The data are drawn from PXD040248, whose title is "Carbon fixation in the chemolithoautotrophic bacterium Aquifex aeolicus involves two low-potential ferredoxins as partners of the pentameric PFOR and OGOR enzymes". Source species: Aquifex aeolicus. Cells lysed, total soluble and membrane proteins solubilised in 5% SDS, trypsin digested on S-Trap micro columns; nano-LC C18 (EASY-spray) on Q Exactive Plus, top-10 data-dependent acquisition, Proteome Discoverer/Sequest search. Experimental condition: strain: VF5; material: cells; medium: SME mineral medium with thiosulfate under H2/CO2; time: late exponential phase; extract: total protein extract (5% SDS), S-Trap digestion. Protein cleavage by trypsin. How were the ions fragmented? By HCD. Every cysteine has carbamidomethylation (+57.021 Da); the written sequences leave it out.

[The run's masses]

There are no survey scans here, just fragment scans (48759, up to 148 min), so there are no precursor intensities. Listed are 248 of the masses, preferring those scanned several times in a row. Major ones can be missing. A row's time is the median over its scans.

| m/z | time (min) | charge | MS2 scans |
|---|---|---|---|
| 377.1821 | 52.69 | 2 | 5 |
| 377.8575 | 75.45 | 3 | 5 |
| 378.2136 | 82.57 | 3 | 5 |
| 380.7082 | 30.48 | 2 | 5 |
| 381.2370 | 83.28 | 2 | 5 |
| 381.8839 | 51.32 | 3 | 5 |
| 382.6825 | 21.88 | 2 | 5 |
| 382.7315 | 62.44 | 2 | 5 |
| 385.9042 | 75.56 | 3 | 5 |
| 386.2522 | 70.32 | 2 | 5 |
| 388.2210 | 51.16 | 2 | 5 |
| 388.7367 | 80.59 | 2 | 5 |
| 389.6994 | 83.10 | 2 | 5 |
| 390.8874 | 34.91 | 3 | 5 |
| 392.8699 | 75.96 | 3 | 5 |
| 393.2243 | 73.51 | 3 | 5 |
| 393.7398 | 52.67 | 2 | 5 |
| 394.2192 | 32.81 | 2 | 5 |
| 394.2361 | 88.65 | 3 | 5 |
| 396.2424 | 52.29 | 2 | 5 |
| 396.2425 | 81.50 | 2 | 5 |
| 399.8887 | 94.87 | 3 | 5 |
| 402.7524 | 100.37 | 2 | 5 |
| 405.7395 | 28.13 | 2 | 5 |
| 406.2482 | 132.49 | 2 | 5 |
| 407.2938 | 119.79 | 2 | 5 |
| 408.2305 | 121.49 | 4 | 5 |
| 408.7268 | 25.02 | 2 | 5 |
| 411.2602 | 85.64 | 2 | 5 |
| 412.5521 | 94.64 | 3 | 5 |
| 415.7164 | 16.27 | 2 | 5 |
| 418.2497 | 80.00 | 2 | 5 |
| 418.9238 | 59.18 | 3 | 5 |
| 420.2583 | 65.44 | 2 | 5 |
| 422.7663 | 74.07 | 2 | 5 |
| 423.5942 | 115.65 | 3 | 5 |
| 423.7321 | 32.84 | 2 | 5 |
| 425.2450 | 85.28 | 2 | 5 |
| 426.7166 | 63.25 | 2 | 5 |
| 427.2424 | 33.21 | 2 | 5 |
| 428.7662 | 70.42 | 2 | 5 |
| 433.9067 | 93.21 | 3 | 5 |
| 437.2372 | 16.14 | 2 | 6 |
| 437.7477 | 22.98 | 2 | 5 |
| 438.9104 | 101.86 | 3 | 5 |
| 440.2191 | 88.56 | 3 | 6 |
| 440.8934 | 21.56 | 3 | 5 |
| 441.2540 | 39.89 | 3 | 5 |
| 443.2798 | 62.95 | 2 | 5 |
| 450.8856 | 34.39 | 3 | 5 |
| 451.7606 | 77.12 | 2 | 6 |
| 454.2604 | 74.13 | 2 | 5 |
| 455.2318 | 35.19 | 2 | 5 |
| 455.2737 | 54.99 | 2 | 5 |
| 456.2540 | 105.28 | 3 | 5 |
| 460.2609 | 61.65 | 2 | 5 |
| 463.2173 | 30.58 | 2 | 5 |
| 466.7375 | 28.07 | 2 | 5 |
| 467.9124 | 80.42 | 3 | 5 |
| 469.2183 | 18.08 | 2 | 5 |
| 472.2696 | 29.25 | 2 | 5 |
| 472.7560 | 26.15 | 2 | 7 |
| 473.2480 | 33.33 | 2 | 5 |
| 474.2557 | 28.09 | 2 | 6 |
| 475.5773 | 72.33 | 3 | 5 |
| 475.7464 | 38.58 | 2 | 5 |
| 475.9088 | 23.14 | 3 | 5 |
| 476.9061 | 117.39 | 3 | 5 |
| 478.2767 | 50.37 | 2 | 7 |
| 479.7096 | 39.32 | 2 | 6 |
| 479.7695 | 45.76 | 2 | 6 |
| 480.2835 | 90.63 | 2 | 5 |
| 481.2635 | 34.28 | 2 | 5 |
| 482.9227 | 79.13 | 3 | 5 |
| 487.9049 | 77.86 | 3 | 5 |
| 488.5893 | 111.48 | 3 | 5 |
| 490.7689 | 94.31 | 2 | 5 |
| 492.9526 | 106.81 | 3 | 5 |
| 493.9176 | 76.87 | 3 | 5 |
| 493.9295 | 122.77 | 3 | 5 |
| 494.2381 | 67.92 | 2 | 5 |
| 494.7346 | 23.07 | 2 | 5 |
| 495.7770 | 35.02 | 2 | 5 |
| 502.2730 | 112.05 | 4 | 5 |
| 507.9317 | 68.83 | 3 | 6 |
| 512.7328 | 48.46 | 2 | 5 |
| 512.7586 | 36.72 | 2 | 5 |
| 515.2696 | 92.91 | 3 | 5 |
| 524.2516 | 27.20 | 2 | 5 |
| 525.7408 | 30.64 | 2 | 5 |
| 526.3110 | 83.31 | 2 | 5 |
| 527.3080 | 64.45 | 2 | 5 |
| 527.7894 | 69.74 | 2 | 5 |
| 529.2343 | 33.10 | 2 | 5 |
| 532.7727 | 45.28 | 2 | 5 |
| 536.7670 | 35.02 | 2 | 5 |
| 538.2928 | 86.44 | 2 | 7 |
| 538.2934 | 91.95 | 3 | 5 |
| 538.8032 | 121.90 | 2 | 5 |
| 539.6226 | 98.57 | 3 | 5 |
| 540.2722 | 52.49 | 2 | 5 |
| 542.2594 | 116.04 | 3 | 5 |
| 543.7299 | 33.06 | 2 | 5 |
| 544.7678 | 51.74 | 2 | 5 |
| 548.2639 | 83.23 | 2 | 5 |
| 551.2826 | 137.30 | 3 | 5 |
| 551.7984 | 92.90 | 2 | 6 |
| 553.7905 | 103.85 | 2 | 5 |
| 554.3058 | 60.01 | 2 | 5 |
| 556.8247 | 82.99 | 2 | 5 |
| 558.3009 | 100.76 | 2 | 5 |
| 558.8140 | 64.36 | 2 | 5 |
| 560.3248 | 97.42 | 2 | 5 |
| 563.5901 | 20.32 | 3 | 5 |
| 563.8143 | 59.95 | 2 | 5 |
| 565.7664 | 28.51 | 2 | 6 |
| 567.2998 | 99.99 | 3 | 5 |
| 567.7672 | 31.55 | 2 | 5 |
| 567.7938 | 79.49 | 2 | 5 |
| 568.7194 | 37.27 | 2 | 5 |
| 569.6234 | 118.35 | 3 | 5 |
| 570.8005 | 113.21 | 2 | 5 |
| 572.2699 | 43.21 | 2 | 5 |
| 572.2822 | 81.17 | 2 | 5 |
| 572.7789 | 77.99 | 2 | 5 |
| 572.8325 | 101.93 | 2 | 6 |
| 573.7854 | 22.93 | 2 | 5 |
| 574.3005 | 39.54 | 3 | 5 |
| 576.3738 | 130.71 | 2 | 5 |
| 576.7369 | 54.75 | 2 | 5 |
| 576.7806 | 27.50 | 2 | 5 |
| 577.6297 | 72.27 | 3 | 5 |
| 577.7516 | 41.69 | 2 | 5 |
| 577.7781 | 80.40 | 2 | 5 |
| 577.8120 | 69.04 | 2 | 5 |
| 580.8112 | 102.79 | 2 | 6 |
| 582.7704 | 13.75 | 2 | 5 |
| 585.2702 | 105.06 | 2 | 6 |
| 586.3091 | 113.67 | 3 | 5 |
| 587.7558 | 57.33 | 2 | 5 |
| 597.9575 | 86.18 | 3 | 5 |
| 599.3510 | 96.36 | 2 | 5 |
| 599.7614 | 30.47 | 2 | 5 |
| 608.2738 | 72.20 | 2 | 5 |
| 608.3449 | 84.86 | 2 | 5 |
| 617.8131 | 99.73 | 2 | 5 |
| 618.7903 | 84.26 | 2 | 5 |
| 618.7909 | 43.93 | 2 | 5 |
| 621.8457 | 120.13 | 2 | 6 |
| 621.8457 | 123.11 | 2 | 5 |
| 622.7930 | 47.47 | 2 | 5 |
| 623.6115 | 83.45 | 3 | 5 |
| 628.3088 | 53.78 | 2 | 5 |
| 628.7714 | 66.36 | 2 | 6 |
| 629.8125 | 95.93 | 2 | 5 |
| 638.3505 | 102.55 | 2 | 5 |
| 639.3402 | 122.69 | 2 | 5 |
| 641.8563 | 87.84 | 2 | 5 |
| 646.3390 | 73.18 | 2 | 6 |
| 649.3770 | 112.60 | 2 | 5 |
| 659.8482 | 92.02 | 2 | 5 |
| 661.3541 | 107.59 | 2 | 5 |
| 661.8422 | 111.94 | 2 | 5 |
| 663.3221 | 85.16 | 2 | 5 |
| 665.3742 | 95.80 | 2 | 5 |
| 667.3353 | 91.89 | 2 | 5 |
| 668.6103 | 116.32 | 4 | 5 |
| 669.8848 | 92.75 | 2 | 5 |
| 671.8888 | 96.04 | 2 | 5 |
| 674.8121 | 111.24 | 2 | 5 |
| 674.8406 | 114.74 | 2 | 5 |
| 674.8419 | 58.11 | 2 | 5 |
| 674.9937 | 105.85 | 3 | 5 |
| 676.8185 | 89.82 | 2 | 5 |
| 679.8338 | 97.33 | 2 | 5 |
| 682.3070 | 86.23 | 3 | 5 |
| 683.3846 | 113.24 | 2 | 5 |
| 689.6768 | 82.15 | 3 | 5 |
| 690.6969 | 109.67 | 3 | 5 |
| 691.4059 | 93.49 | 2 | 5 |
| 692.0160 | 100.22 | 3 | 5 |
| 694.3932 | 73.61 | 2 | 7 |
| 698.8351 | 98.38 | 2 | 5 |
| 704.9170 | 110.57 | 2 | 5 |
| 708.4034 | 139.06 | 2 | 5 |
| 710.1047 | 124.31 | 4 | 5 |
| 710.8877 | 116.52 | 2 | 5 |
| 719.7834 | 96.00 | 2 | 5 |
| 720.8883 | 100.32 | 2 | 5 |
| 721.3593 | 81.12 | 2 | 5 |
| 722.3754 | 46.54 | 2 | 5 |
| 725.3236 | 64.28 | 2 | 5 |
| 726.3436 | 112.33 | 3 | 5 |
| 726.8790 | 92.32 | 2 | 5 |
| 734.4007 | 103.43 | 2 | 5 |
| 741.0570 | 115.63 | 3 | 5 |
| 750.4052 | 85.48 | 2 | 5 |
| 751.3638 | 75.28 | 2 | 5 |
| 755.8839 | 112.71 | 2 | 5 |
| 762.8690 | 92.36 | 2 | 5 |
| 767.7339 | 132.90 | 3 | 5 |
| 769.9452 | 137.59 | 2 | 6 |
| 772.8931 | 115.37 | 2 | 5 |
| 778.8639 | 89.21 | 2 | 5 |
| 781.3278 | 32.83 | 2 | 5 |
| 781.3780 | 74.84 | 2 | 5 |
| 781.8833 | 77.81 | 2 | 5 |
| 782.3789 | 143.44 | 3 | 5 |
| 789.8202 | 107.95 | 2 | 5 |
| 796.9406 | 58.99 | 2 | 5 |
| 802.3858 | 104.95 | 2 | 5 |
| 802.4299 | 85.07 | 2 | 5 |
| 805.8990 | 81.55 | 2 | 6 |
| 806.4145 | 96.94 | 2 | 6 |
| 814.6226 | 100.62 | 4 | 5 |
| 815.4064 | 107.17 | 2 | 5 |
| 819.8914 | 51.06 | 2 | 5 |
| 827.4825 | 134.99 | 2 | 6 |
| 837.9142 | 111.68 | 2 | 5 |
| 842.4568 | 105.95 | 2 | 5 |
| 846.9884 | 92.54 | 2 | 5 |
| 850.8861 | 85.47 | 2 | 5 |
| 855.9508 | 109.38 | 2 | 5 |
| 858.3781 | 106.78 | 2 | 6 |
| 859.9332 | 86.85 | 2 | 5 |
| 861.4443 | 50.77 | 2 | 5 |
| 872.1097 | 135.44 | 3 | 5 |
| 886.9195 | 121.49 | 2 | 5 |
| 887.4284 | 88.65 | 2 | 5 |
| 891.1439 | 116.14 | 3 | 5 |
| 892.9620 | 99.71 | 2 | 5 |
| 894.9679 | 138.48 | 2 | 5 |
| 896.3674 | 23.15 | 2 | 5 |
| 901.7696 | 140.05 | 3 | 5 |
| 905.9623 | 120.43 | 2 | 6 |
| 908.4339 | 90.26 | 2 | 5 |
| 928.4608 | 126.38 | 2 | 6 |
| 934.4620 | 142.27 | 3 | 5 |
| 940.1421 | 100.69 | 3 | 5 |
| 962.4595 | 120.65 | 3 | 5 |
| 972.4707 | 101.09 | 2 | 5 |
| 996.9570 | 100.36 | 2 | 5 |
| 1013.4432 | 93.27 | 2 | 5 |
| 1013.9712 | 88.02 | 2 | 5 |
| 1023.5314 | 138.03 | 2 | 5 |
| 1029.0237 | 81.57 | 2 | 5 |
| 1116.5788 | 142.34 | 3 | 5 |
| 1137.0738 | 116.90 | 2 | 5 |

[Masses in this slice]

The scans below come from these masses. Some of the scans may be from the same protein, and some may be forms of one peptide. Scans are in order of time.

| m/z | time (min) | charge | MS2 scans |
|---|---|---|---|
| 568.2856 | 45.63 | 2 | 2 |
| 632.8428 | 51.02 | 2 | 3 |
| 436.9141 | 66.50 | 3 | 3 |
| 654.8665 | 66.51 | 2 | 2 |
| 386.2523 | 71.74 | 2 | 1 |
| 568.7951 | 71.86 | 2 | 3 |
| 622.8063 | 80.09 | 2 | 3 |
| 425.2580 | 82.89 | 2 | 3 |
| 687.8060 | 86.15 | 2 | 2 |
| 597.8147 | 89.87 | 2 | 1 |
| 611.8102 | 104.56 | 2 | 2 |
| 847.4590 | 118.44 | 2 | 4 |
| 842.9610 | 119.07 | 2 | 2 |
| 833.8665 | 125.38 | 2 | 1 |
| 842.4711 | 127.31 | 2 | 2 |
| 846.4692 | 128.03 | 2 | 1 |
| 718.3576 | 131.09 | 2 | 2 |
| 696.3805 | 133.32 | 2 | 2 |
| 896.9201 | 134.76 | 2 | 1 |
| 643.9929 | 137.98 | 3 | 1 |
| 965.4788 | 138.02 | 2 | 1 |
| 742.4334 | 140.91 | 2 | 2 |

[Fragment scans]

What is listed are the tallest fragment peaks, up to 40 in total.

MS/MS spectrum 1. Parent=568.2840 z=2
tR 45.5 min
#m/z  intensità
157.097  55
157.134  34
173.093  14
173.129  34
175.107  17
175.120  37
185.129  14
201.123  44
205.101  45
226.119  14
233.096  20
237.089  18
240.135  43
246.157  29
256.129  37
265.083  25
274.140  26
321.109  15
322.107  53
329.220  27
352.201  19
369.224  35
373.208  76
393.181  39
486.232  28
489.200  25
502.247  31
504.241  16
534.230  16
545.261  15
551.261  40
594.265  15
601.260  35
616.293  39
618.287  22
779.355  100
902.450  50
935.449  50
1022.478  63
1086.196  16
Proposed sequence: ISGVYAGDPEK - 0.99
Source protein: Coproporphyrinogen III oxidase (hemG, O67814)
Fragment assignments:
y7 779.355
y3 373.208
y10 1022.478
y9 935.449
b2 201.123
b3-H2O 240.135
y6 616.293
a2 173.129
y5 545.261

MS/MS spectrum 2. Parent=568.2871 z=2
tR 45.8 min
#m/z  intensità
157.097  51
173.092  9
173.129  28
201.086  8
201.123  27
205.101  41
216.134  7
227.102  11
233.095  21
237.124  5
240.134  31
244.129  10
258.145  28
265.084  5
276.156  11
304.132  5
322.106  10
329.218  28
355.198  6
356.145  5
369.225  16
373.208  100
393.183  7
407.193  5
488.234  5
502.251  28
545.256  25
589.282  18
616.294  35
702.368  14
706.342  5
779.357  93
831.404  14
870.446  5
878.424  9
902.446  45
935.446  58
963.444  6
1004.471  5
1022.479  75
Same precursor as scan 1 and at about the same time. The peaks in common include that scan's b2, y3, y5, y6, y7, y9 and y10.
Proposed sequence: ISGVYAGDPEK - 0.99
Source protein: Coproporphyrinogen III oxidase (hemG, O67814)
Fragment assignments:
y3 373.208
y7 779.357
y10 1022.479
y9 935.446
internal-GV 157.097
y6 616.294
b3-H2O 240.134
a2 173.129
b3 258.145
b2 201.123
y5 545.256
internal-PE 227.102
y2 276.156
internal-SGV 244.129
y8 878.424
y3-H2O 355.198
y10-H2O 1004.471
internal-SGVY 407.193
y4 488.234

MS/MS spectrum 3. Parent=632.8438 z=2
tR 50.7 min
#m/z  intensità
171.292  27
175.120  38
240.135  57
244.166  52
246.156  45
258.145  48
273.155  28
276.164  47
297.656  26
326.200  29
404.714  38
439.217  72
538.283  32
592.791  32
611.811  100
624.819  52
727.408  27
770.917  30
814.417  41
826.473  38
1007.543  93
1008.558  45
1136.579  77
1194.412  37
Proposed sequence: KEGVDVVVYEK - 0.90
Source protein: Coproporphyrinogen III oxidase (hemG, O67814)
Fragment assignments:
y9 1007.543
y10 1136.579
y3 439.217
b2-H2O 240.135
b2 258.145
b8 826.473
y4 538.283
b7 727.408

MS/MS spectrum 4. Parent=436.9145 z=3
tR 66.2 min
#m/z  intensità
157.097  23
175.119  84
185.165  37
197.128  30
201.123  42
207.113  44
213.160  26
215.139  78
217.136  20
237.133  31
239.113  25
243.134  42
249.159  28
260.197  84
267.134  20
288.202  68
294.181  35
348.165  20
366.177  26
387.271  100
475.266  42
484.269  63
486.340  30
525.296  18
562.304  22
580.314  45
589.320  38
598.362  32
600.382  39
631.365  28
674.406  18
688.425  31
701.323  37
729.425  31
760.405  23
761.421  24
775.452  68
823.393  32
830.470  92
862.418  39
Proposed sequence: LEVHTENVVLR - 0.99
Source protein: Coproporphyrinogen III oxidase (hemG, O67814)
Fragment assignments:
y3 387.271
y7 830.470
y1 175.119
a2 215.139
y2 288.202
y8 2+ 484.269
b5 580.314
y8-H2O 2+ 475.266
b2 243.134
y5 600.382
y10-H2O 2+ 589.320
internal-VL-CO 185.165
b7 823.393
y6 729.425
internal-VH 237.133
y4 486.340
internal-VL 213.160
internal-EVH 366.177
internal-HT 239.113
internal-EVH-H2O 348.165

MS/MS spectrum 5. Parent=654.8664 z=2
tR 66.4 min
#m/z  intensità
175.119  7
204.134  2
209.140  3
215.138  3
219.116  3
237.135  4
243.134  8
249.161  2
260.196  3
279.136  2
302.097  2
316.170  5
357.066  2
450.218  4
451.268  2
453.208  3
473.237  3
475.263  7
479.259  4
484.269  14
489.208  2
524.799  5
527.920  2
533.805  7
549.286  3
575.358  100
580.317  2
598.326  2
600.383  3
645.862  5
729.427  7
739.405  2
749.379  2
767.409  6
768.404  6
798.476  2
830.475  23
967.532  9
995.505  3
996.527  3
The same neutral mass as scan 4, in a different charge state and at about the same time. Recurring here: scan 4's b2, y1, y5, y6, y7 and y8 2+.
Proposed sequence: LEVHTENVVLR - 0.99
Source protein: Coproporphyrinogen III oxidase (hemG, O67814)
Fragment assignments:
y7 830.475
y8 2+ 484.269
y8 967.532
b2 243.134
y6 729.427
y9 2+ 533.805
y8-H2O 2+ 475.263
y1 175.119
precursor-H2O 2+ 645.862
y9-H2O 2+ 524.799
b4 479.259
a2 215.138
y5 600.383
y10 2+ 598.326
a4 451.268

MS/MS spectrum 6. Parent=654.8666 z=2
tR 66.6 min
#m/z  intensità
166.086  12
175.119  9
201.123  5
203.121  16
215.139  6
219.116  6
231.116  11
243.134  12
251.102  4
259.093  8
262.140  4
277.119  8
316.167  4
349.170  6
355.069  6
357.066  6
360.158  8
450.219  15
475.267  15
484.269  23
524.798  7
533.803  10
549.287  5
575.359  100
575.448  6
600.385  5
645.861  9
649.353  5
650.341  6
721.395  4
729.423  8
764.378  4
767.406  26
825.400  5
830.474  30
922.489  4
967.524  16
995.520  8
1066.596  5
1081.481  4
The same precursor as scan 5 and at about the same time. The peaks in common include that scan's b2, y1, y5, y6, y7, y8, y8 2+ and y9 2+.
Proposed sequence: LEVHTENVVLR - 0.99
Source protein: Coproporphyrinogen III oxidase (hemG, O67814)
Fragment assignments:
y7 830.474
y8 2+ 484.269
y8 967.524
y8-H2O 2+ 475.267
b2 243.134
y9 2+ 533.803
y1 175.119
precursor-H2O 2+ 645.861
y6 729.423
y9-H2O 2+ 524.798
a2 215.139
y9 1066.596
y5 600.385
Probable second peptide in the scan: GIVRPEDIDSNNTVTSDK, charge 3, m/z 653.99; its peaks: y2 262.140, y3 349.170, y4 450.219, y5 549.287, y7 764.378, b7 767.406, b9 995.520

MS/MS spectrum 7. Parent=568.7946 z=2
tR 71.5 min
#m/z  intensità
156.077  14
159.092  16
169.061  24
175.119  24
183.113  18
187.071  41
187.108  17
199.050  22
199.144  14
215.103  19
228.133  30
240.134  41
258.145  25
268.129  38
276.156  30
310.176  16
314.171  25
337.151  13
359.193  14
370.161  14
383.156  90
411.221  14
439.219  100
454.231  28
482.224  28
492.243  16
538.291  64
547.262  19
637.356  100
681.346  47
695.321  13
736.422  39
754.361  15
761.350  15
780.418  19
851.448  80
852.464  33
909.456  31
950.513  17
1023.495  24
Proposed sequence: EGVDVVVYEK - 0.99
Source protein: Coproporphyrinogen III oxidase (hemG, O67814)
Fragment assignments:
y3 439.219
y5 637.356
b4-H2O 383.156
y7 851.448
y4 538.291
b2 187.071
y6 736.422
b3-H2O 268.129
y2 276.156
b5-H2O 482.224
a3 258.145
internal-VDV 314.171
b2-H2O 169.061
internal-VD 215.103
y8 950.513
internal-VD-CO 187.108
y5-H2O 2+ 310.176
internal-VV 199.144
Probable second peptide in the scan: LNEVLEEYK, charge 2, m/z 568.80; its peaks: b2 228.133, y5 681.346, y6 780.418, y7 909.456, y8 1023.495

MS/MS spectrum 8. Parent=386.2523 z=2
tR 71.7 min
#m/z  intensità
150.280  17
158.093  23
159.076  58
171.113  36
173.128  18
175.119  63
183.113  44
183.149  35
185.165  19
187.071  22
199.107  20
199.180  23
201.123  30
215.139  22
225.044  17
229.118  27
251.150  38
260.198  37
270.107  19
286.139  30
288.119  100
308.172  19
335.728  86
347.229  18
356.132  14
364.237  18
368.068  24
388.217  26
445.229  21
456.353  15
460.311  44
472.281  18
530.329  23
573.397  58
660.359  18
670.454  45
Proposed sequence: TPLLSLK - 0.99
Source protein: Coproporphyrinogen III oxidase (hemG, O67814)
Fragment assignments:
y6 2+ 335.728
y5 573.397
y6 670.454
y4 460.311
y2 260.198
a2 171.113
b2 199.107
y3 347.229

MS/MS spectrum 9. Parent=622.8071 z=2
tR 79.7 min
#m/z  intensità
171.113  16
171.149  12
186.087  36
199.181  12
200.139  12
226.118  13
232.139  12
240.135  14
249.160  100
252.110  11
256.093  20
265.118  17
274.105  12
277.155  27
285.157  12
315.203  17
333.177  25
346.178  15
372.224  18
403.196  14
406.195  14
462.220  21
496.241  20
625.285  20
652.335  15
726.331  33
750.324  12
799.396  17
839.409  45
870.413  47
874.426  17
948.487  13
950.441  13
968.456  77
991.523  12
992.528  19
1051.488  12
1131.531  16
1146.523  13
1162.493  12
Proposed sequence: LYELTYEGEK - 0.99
Source protein: Signal peptidase I (lepB, O67088)
Fragment assignments:
a2 249.160
y8 968.456
y7 839.409
y6 726.331
b2 277.155
y3 333.177
y4 462.220
y5 625.285
internal-TY 265.118
b3 406.195
y8-H2O 950.441

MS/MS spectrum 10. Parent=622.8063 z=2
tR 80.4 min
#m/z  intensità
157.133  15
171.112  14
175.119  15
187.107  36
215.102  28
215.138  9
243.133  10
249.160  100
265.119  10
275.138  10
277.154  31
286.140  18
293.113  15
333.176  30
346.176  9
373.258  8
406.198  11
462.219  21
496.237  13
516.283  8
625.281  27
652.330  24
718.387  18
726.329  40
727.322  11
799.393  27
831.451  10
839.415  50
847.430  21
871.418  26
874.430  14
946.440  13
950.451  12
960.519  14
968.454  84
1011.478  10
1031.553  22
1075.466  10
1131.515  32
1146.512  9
Same precursor as scan 9. Recurring here: scan 9's b2, b3, y3, y4, y5, y6, y7 and y8.
Proposed sequence: LYELTYEGEK - 0.99
Source protein: Signal peptidase I (lepB, O67088)
Fragment assignments:
a2 249.160
y8 968.454
y7 839.415
y6 726.329
y9 1131.515
b2 277.154
y3 333.176
y5 625.281
y4 462.219
internal-YE 293.113
y8-H2O 950.451
b3 406.198
internal-TY 265.119
internal-EL 243.133
internal-LT 215.138
Probable second peptide in the scan: DVAIEFHSLSK, charge 2, m/z 623.33; its peaks: b2 215.102, b3 286.140, y6 718.387, y7 847.430, y8 960.519, y9 1031.553

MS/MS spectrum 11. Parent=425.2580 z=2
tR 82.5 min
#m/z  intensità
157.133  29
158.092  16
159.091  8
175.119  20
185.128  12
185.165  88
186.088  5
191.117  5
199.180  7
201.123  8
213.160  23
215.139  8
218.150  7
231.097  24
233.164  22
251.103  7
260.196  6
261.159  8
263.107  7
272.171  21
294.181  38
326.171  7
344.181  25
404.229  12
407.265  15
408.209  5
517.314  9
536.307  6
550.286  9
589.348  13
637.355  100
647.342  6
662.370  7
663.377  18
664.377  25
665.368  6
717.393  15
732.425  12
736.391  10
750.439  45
Proposed sequence: VLTEIFK - 0.99
Source protein: Coproporphyrinogen III oxidase (hemG, O67814)
Fragment assignments:
y5 637.355
a2 185.165
y6 750.439
y2 294.181
internal-LTE 344.181
internal-TE 231.097
b2 213.160
internal-IF-CO 233.164
y3 407.265
y6-H2O 732.425
internal-LT 215.139
internal-IF 261.159
internal-LTE-H2O 326.171
y4 536.307

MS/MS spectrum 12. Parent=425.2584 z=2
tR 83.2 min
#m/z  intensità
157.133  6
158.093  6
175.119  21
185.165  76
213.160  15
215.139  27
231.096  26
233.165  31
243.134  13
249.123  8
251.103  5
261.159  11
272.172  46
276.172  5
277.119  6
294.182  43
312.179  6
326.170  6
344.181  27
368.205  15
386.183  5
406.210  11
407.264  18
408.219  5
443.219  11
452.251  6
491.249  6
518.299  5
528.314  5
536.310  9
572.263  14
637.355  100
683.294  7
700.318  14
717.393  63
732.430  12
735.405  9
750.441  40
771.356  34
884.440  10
The same precursor as scan 11. Shared peaks include scan 11's b2, y2, y3, y4, y5 and y6.
Proposed sequence: VLTEIFK - 0.99
Source protein: Coproporphyrinogen III oxidase (hemG, O67814)
Fragment assignments:
y5 637.355
a2 185.165
y2 294.182
y6 750.441
internal-IF-CO 233.165
internal-LTE 344.181
internal-LT 215.139
internal-TE 231.096
y3 407.264
b2 213.160
y6-H2O 732.430
internal-IF 261.159
y4 536.310
internal-TEIF 491.249
internal-LTE-H2O 326.170
y4-H2O 518.299
y2-H2O 276.172
Probable second peptide in the scan: LEFLAQEMHR, charge 3, m/z 425.22; its peaks: y1 175.119, b2 243.134, y2 312.179, y3 443.219, y4 572.263, y5 700.318, y6 771.356, y7 884.440

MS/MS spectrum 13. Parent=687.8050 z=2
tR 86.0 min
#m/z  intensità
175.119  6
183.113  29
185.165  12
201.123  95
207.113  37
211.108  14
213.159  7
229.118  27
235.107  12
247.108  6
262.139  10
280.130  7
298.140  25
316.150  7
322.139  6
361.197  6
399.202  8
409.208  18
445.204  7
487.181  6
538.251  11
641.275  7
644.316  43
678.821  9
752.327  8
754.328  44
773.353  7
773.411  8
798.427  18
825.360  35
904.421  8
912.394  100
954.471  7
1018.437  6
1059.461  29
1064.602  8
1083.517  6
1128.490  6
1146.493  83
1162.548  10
Proposed sequence: EVSFSASEEFDK - 0.99
Source protein: Coproporphyrinogen III oxidase (hemG, O67814)
Fragment assignments:
y8 912.394
a2 201.123
y10 1146.493
y6 754.328
internal-SF-CO 207.113
y7 825.360
y9 1059.461
b2 229.118
b3-H2O 298.140
y3 409.208
b2-H2O 211.108
internal-SF 235.107
y4 538.251
y2 262.139
b3 316.150
b4-H2O 445.204
internal-SFS 322.139
y10-H2O 1128.490

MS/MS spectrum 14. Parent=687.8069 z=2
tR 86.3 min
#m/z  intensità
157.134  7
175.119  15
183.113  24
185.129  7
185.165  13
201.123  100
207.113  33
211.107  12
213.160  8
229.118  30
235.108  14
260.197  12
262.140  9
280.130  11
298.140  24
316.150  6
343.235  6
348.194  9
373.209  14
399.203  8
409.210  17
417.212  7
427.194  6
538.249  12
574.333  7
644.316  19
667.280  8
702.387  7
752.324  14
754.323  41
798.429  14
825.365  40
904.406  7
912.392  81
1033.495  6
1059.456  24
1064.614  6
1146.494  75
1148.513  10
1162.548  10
The same precursor as scan 13 and at about the same time. Shared peaks include that scan's y2, y3, y4, y6, y7, y8, y9 and y10.
Proposed sequence: EVSFSASEEFDK - 0.99
Source protein: Coproporphyrinogen III oxidase (hemG, O67814)
Fragment assignments:
a2 201.123
y8 912.392
y10 1146.494
y6 754.323
y7 825.365
internal-SF-CO 207.113
b2 229.118
y9 1059.456
b3-H2O 298.140
y3 409.210
internal-SF 235.108
b2-H2O 211.107
y4 538.249
y2 262.140
b3 316.150

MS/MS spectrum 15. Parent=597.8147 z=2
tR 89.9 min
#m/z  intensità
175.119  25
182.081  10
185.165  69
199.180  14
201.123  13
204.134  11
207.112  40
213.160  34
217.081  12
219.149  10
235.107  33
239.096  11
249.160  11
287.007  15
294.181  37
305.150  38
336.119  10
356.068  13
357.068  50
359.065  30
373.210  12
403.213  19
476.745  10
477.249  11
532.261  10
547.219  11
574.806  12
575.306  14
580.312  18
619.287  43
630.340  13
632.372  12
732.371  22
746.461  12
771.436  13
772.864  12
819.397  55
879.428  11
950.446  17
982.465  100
Proposed sequence: LVYSLSEPMR - 0.99
Source protein: Signal peptidase I (lepB, O67088)
Fragment assignments:
y8 982.465
a2 185.165
y7 819.397
y5 619.287
b2 213.160
y1 175.119
y6 732.371
y3 403.213
internal-SL 201.123
internal-SE 217.081

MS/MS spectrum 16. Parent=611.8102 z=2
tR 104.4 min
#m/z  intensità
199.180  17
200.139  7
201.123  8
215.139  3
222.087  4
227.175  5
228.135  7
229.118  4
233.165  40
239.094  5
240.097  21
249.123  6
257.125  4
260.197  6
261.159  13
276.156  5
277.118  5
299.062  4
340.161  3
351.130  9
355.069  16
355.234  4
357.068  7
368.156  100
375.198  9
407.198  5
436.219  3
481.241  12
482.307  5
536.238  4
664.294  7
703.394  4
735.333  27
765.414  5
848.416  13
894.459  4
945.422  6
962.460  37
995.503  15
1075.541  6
Proposed sequence: FLNLAQEMEK - 0.99
Source protein: Coproporphyrinogen III oxidase (hemG, O67814)
Fragment assignments:
a2 233.165
y8 962.460
y6 735.333
b2 261.159
y7 848.416
b3 375.198
y5 664.294
y9 1075.541
y2 276.156
y3 407.198
y4 536.238

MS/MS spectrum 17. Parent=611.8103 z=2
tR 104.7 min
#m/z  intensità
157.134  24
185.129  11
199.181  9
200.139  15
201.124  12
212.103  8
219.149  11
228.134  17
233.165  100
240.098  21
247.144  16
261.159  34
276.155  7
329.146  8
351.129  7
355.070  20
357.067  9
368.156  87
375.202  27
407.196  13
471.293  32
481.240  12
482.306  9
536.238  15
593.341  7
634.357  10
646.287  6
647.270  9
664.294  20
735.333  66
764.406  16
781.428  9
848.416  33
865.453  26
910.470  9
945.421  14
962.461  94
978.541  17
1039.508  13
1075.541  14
The same precursor as scan 16 and at about the same time. Shared peaks include that scan's y2, y3, y4, y5, y6, y7, y8 and y9.
Proposed sequence: FLNLAQEMEK - 0.99
Source protein: Coproporphyrinogen III oxidase (hemG, O67814)
Fragment assignments:
a2 233.165
y8 962.461
y6 735.333
b2 261.159
y7 848.416
b3 375.202
y5 664.294
internal-LN 228.134
internal-LN-CO 200.139
y4 536.238
y9 1075.541
y3 407.196
y5-NH3 647.270
internal-AQE 329.146
y2 276.155
y5-H2O 646.287
Probable second peptide in the scan: ALEEFYPNLK, charge 2, m/z 612.32; its peaks: b2 185.129, y4 471.293, y5 634.357, y6 781.428, y7 910.470, y8 1039.508

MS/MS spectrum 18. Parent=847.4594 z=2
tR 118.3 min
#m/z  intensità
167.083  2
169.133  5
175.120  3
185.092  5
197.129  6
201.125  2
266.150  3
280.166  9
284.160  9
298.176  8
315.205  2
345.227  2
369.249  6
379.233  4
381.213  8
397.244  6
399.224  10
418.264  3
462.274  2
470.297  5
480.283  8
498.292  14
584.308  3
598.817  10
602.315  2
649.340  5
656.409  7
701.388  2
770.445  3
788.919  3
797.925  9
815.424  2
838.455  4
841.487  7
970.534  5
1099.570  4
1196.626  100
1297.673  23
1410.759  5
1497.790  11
Proposed sequence: VPSLTPEEANPLTAVR - 0.99
Source protein: Signal peptidase I (lepB, O67088)
Fragment assignments:
y11 1196.626
y12 1297.673
b5 498.292
y14 1497.790
internal-PSLT 399.224
y11 2+ 598.817
y15 2+ 797.925
b3 284.160
internal-PSL-H2O 280.166
b5-H2O 480.283
internal-PSL 298.176
y8 841.487
y6 656.409
a4 369.249
b2 197.129
b4 397.244
a5 470.297
y9 970.534
internal-PS 185.092
a2 169.133
y13 1410.759
y12 2+ 649.340
precursor-H2O 2+ 838.455
b4-H2O 379.233
y10 1099.570
y7 770.445
b3-H2O 266.150
y15-H2O 2+ 788.919
y1 175.120
y3 345.227
internal-SL 201.125
internal-PS-H2O 167.083

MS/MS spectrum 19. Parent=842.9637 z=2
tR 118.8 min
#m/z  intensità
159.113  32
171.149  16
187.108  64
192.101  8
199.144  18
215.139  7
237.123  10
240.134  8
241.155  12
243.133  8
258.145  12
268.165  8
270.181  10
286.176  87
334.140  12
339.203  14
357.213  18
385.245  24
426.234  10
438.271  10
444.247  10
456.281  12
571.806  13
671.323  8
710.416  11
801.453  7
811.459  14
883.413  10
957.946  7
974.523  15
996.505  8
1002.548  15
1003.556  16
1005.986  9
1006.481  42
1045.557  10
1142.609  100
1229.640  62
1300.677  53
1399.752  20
Proposed sequence: SVVVASPAYTSSYLLK - 0.99
Source protein: Coproporphyrinogen III oxidase (hemG, O67814)
Fragment assignments:
y10 1142.609
b3 286.176
b2 187.108
y11 1229.640
y12 1300.677
a2 159.113
b4 385.245
y13 1399.752
internal-VVAS 357.213
internal-VV 199.144
internal-VV-CO 171.149
y8 974.523
y7 811.459
y10 2+ 571.806
b5 456.281
internal-VAS 258.145
b5-H2O 438.271
y9 1045.557
internal-VVA 270.181
b3-H2O 268.165
internal-VAS-H2O 240.134

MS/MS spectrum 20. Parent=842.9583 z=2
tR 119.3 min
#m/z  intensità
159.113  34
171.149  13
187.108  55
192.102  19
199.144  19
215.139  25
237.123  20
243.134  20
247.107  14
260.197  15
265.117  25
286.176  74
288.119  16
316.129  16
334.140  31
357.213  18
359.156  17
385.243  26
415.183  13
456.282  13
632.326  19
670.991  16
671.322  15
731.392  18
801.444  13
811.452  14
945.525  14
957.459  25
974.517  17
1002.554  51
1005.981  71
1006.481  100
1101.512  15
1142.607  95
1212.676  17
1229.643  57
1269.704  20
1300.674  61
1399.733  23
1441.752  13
Same precursor as scan 19. Recurring here: scan 19's b4, b5, y7, y8, y10, y11, y12 and y13.
Proposed sequence: SVVVASPAYTSSYLLK - 0.99
Source protein: Coproporphyrinogen III oxidase (hemG, O67814)
Fragment assignments:
y10 1142.607
b3 286.176
y12 1300.674
y11 1229.643
b2 187.108
a2 159.113
b4 385.243
internal-YT 265.117
y13 1399.733
internal-YT-CO 237.123
internal-VV 199.144
internal-VVAS 357.213
y8 974.517
y2 260.197
internal-YT-H2O 247.107
y7 811.452
internal-VV-CO 171.149
b5 456.282

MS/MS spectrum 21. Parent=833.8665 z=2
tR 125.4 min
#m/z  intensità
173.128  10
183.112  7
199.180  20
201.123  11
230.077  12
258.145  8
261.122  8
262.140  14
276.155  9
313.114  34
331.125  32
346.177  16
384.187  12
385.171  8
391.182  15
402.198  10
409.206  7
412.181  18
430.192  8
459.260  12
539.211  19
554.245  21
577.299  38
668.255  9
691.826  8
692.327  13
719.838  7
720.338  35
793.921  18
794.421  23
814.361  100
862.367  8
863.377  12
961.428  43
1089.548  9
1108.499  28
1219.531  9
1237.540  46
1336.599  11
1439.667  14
Proposed sequence: GGDTVEFFPYYDEK - 0.99
Source protein: Signal peptidase I (lepB, O67088)
Fragment assignments:
y6 814.361
y9 1237.540
y7 961.428
b4-H2O 313.114
b4 331.125
y8 1108.499
y4 554.245
internal-PYYD 539.211
b5-H2O 412.181
y3 391.182
b3 230.077
y10 1336.599
internal-TV 201.123
internal-TV-CO 173.128
a5 402.198
y9-H2O 1219.531
y2 276.155
internal-PYYDE 668.255
internal-PY 261.122
b5 430.192
y2-H2O 258.145
internal-TV-H2O 183.112

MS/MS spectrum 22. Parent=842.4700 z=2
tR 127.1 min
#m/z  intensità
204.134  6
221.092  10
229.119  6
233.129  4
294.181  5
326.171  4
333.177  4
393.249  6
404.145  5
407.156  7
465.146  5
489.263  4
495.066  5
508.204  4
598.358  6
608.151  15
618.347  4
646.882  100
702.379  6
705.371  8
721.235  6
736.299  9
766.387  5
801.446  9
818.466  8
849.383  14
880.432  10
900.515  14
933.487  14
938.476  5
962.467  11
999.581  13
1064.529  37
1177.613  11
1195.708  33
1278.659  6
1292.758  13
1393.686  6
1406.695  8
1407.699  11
Proposed sequence: IDYPPVVVVNVGVEGK - 0.99
Source protein: Coproporphyrinogen III oxidase (hemG, O67814)
Fragment assignments:
y13 2+ 646.882
y12 1195.708
y9 900.515
y13 1292.758
y10 999.581
y8 801.446
y2 204.134
y12 2+ 598.358
y7 702.379
b2 229.119
internal-PPVV 393.249
internal-PPV 294.181
y5 489.263
y3 333.177
Probable second peptide in the scan: YGADTIMDLSTGEAIK, charge 2, m/z 842.91; its peaks: b2 221.092, b4 407.156, b5 508.204, y6 618.347, y8 818.466, y9 933.487, y10 1064.529, y11 1177.613, y12 1278.659, y13 1393.686

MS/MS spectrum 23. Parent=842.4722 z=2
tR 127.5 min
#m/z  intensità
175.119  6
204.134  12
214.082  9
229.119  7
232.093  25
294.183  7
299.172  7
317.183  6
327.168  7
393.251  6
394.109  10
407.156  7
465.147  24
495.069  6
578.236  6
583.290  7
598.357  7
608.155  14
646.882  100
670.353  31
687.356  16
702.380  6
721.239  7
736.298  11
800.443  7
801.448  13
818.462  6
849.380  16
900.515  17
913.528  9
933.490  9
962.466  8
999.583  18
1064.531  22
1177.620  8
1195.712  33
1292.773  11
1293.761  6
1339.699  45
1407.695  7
Same precursor as scan 22 and at about the same time. Recurring here: scan 22's y7, y8, y9, y10, y12, y12 2+, y13 and y13 2+.
Proposed sequence: IDYPPVVVVNVGVEGK - 0.99
Source protein: Coproporphyrinogen III oxidase (hemG, O67814)
Fragment assignments:
y13 2+ 646.882
y12 1195.712
y10 999.583
y9 900.515
y8 801.448
y2 204.134
y13 1292.773
b2 229.119
y12 2+ 598.357
internal-PPV 294.183
internal-PPVV 393.251
y7 702.380
Probable second peptide in the scan: YGADTIMDLSTGEAIK, charge 2, m/z 842.91; its peaks: b4 407.156, y8 818.462, y9 933.490, y10 1064.531, y11 1177.620

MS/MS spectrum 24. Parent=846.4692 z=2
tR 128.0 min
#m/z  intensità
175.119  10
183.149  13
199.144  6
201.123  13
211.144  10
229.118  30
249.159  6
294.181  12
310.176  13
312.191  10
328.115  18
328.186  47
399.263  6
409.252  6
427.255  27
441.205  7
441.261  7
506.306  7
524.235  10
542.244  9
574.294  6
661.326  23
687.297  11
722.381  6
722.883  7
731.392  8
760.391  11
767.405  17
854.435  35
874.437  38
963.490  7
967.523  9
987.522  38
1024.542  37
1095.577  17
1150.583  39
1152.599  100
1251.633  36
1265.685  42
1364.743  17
Proposed sequence: EVVVIGAGISGLSTAYR - 0.99
Source protein: Coproporphyrinogen III oxidase (hemG, O67814)
Fragment assignments:
y12 1152.599
b3 328.186
y13 1265.685
y10 1024.542
y8 854.435
b2 229.118
b4 427.255
y7 767.405
y11 1095.577
y14 1364.743
b3-H2O 310.176
a2 201.123
y1 175.119
y9 967.523
a4 399.263
internal-VV 199.144
Probable second peptide in the scan: DDPLTYLNVSNEGVR, charge 2, m/z 846.42; its peaks: b3 328.115, b5 542.244, y5 574.294, y6 661.326, y7 760.391, y8 874.437, y9 987.522, y10 1150.583, y11 1251.633

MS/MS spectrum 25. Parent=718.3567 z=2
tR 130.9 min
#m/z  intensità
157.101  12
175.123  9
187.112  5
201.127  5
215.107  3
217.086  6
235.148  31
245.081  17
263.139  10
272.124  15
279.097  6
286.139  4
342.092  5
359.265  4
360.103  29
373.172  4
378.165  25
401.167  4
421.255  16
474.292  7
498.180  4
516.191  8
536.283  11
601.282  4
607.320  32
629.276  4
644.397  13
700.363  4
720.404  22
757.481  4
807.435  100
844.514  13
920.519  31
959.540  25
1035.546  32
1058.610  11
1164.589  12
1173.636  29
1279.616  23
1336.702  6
Proposed sequence: GVDEDISIADFVR - 0.99
Source protein: Coproporphyrinogen III oxidase (hemG, O67814)
Fragment assignments:
y7 807.435
y9 1035.546
y5 607.320
y8 920.519
internal-DED 360.103
y11 1279.616
y6 720.404
y3 421.255
b3 272.124
y10 1164.589
y4 536.283
b5 516.191
internal-DED-H2O 342.092
a6 601.282
b5-H2O 498.180
b6 629.276
a4 373.172
b4 401.167
Probable second peptide in the scan: VYDVDSLGIDLVK, charge 2, m/z 718.39; its peaks: b2 263.139, y3 359.265, b3 378.165, y4 474.292, y6 644.397, y7 757.481, y8 844.514, y9 959.540, y10 1058.610, y11 1173.636, y12 1336.702

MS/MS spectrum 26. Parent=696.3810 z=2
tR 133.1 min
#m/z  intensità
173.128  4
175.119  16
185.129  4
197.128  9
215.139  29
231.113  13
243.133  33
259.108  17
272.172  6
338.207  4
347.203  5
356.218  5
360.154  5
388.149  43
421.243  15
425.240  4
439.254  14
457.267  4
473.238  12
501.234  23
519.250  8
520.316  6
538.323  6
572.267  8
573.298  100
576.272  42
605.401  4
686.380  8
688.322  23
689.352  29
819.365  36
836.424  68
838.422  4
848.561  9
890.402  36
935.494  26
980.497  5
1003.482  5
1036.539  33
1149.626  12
Proposed sequence: ELLTVFLGGATDR - 0.99
Source protein: Coproporphyrinogen III oxidase (hemG, O67814)
Fragment assignments:
y8 836.424
y6 576.272
y10 1036.539
b2 243.133
y7 689.352
a2 215.139
y9 935.494
y1 175.119
b4-H2O 439.254
y11 1149.626
y5 519.250
b5-H2O 538.323
b3 356.218
b4 457.267
b3-H2O 338.207

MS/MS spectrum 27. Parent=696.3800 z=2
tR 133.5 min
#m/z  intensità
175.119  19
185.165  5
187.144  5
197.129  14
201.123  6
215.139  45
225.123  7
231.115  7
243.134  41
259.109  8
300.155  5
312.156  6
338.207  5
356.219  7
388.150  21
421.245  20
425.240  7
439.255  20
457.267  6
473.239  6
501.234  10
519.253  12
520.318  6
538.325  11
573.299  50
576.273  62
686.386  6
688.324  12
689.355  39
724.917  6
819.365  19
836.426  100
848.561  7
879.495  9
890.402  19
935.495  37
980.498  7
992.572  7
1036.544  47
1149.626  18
The same precursor as scan 26 and at about the same time. The peaks in common include that scan's y1, y5, y6, y7, y8, y9, y10 and y11.
Proposed sequence: ELLTVFLGGATDR - 0.99
Source protein: Coproporphyrinogen III oxidase (hemG, O67814)
Fragment assignments:
y8 836.426
y6 576.273
y10 1036.544
a2 215.139
b2 243.134
y7 689.355
y9 935.495
b4-H2O 439.255
y1 175.119
y11 1149.626
y5 519.253
b5-H2O 538.325
b2-H2O 225.123
b3 356.219
internal-TV 201.123
b4 457.267
b3-H2O 338.207

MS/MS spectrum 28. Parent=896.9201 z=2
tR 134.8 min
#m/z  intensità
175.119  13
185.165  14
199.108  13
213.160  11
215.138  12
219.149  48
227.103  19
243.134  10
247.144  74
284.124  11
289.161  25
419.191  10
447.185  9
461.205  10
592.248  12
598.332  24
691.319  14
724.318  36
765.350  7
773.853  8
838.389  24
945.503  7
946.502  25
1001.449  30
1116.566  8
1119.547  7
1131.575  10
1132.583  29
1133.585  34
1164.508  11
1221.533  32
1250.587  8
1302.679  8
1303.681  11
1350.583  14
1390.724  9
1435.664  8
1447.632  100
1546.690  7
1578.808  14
Proposed sequence: FVVPEGYYFVMGDNR - 0.99
Source protein: Signal peptidase I (lepB, O67088)
Fragment assignments:
y12 1447.632
b2 247.144
a2 219.149
y12 2+ 724.318
y10 1221.533
y8 1001.449
y2 289.161
y7 838.389
internal-PE 227.103
y11 1350.583
y6 691.319
y1 175.119
internal-PE-CO 199.108
y5 592.248
internal-PEG 284.124
y9 1164.508
y4 461.205
internal-PEGY 447.185
y13 2+ 773.853
y13 1546.690

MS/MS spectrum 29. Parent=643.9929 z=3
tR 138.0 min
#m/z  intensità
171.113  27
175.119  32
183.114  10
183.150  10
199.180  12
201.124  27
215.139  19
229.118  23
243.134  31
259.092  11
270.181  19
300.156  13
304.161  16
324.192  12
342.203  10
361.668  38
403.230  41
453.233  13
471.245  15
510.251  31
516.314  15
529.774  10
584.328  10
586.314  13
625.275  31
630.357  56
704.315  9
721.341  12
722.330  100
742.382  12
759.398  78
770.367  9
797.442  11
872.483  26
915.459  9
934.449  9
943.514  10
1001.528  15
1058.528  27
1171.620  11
Proposed sequence: EVIELSEEEIENIVER - 0.99
Source protein: Coproporphyrinogen III oxidase (hemG, O67814)
Fragment assignments:
y6 759.398
y5 630.357
y3 403.230
y1 175.119
internal-IE 243.134
a2 201.124
y7 872.483
b2 229.118
internal-IE-CO 215.139
y2 304.161
y4 516.314
b4 471.245
y8 1001.528
b4-H2O 453.233
b3-H2O 324.192
internal-EE 259.092
b5 584.328
b3 342.203

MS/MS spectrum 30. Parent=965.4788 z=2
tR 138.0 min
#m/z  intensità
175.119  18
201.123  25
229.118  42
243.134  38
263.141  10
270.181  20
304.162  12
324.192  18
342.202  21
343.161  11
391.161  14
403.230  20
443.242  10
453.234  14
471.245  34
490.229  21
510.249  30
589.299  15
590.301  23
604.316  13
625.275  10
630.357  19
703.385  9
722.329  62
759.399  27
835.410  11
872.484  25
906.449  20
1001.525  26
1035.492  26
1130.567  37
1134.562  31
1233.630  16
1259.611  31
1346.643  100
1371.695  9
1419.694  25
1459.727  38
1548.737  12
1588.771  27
The same neutral mass as scan 29, at another charge and at about the same time. The peaks in common include that scan's b4, y1, y2, y3, y5, y6, y7 and y8.
Proposed sequence: EVIELSEEEIENIVER - 0.90
Source protein: Coproporphyrinogen III oxidase (hemG, O67814)
Fragment assignments:
y11 1346.643
b2 229.118
y12 1459.727
internal-IE 243.134
y9 1130.567
b4 471.245
y10 1259.611
y13 1588.771
y6 759.399
y8 1001.525
a2 201.123
y7 872.484
b3 342.202
y3 403.230
y5 630.357
b3-H2O 324.192
y1 175.119
b4-H2O 453.234
y2 304.162

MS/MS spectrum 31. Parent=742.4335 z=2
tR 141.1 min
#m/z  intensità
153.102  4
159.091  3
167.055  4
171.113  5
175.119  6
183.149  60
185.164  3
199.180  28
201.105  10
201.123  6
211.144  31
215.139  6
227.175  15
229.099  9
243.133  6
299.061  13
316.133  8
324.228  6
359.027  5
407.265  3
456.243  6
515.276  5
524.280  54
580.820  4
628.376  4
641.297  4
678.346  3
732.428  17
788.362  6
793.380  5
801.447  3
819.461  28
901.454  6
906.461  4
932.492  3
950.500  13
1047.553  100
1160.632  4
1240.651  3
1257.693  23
Proposed sequence: LIPLPMSPVEFLK - 0.99
Source protein: Coproporphyrinogen III oxidase (hemG, O67814)
Fragment assignments:
y9 1047.553
internal-IP-CO 183.149
y9 2+ 524.280
internal-IP 211.144
a2 199.180
y7 819.461
y11 1257.693
y6 732.428
b2 227.175
y8 950.500
internal-PM-CO 201.105
internal-PM 229.099
internal-PMS 316.133
b3 324.228
y9-H2O 2+ 515.276
y10 2+ 580.820
y10 1160.632
internal-PMSPVE 641.297
y8-H2O 932.492
y3 407.265
y7-H2O 801.447

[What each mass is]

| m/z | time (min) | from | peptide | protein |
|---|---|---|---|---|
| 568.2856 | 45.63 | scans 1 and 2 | ISGVYAGDPEK | hemG |
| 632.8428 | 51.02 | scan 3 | KEGVDVVVYEK | hemG |
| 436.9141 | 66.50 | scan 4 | LEVHTENVVLR | hemG |
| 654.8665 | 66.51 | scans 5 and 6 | LEVHTENVVLR | hemG |
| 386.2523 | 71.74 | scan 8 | TPLLSLK | hemG |
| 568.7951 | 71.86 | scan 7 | EGVDVVVYEK | hemG |
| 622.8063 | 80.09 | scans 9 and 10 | LYELTYEGEK | lepB |
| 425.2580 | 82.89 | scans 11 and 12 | VLTEIFK | hemG |
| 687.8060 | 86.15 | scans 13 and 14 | EVSFSASEEFDK | hemG |
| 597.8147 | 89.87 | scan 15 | LVYSLSEPMR | lepB |
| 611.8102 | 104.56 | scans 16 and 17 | FLNLAQEMEK | hemG |
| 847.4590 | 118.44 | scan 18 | VPSLTPEEANPLTAVR | lepB |
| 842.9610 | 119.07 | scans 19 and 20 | SVVVASPAYTSSYLLK | hemG |
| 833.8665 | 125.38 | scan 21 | GGDTVEFFPYYDEK | lepB |
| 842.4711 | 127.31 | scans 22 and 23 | IDYPPVVVVNVGVEGK | hemG |
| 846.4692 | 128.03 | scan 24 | EVVVIGAGISGLSTAYR | hemG |
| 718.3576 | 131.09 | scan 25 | GVDEDISIADFVR | hemG |
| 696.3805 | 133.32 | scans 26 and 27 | ELLTVFLGGATDR | hemG |
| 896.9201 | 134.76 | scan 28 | FVVPEGYYFVMGDNR | lepB |
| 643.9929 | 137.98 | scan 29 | EVIELSEEEIENIVER | hemG |
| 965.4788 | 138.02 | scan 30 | EVIELSEEEIENIVER | hemG |
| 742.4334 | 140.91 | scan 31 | LIPLPMSPVEFLK | hemG |

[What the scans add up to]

- Scans 1, 2, 3, 4, 5, 6, 7, 8, 11, 12, 13, 14, 16, 17, 19, 20, 22, 23, 24, 25, 26, 27, 29, 30 and 31: 15 peptides of Coproporphyrinogen III oxidase (hemG, O67814). These scans cover residues 5-21, 24-34, 94-113, 118-124, 126-138, 154-164, 218-228, 249-292, 327-355 and 388-397 of its 436 residues.
- Scans 9, 10, 15, 18, 21 and 28: 5 peptides of Signal peptidase I (lepB, O67088). These scans cover residues 48-57, 81-94, 108-117, 176-190 and 220-235 of its 256 residues.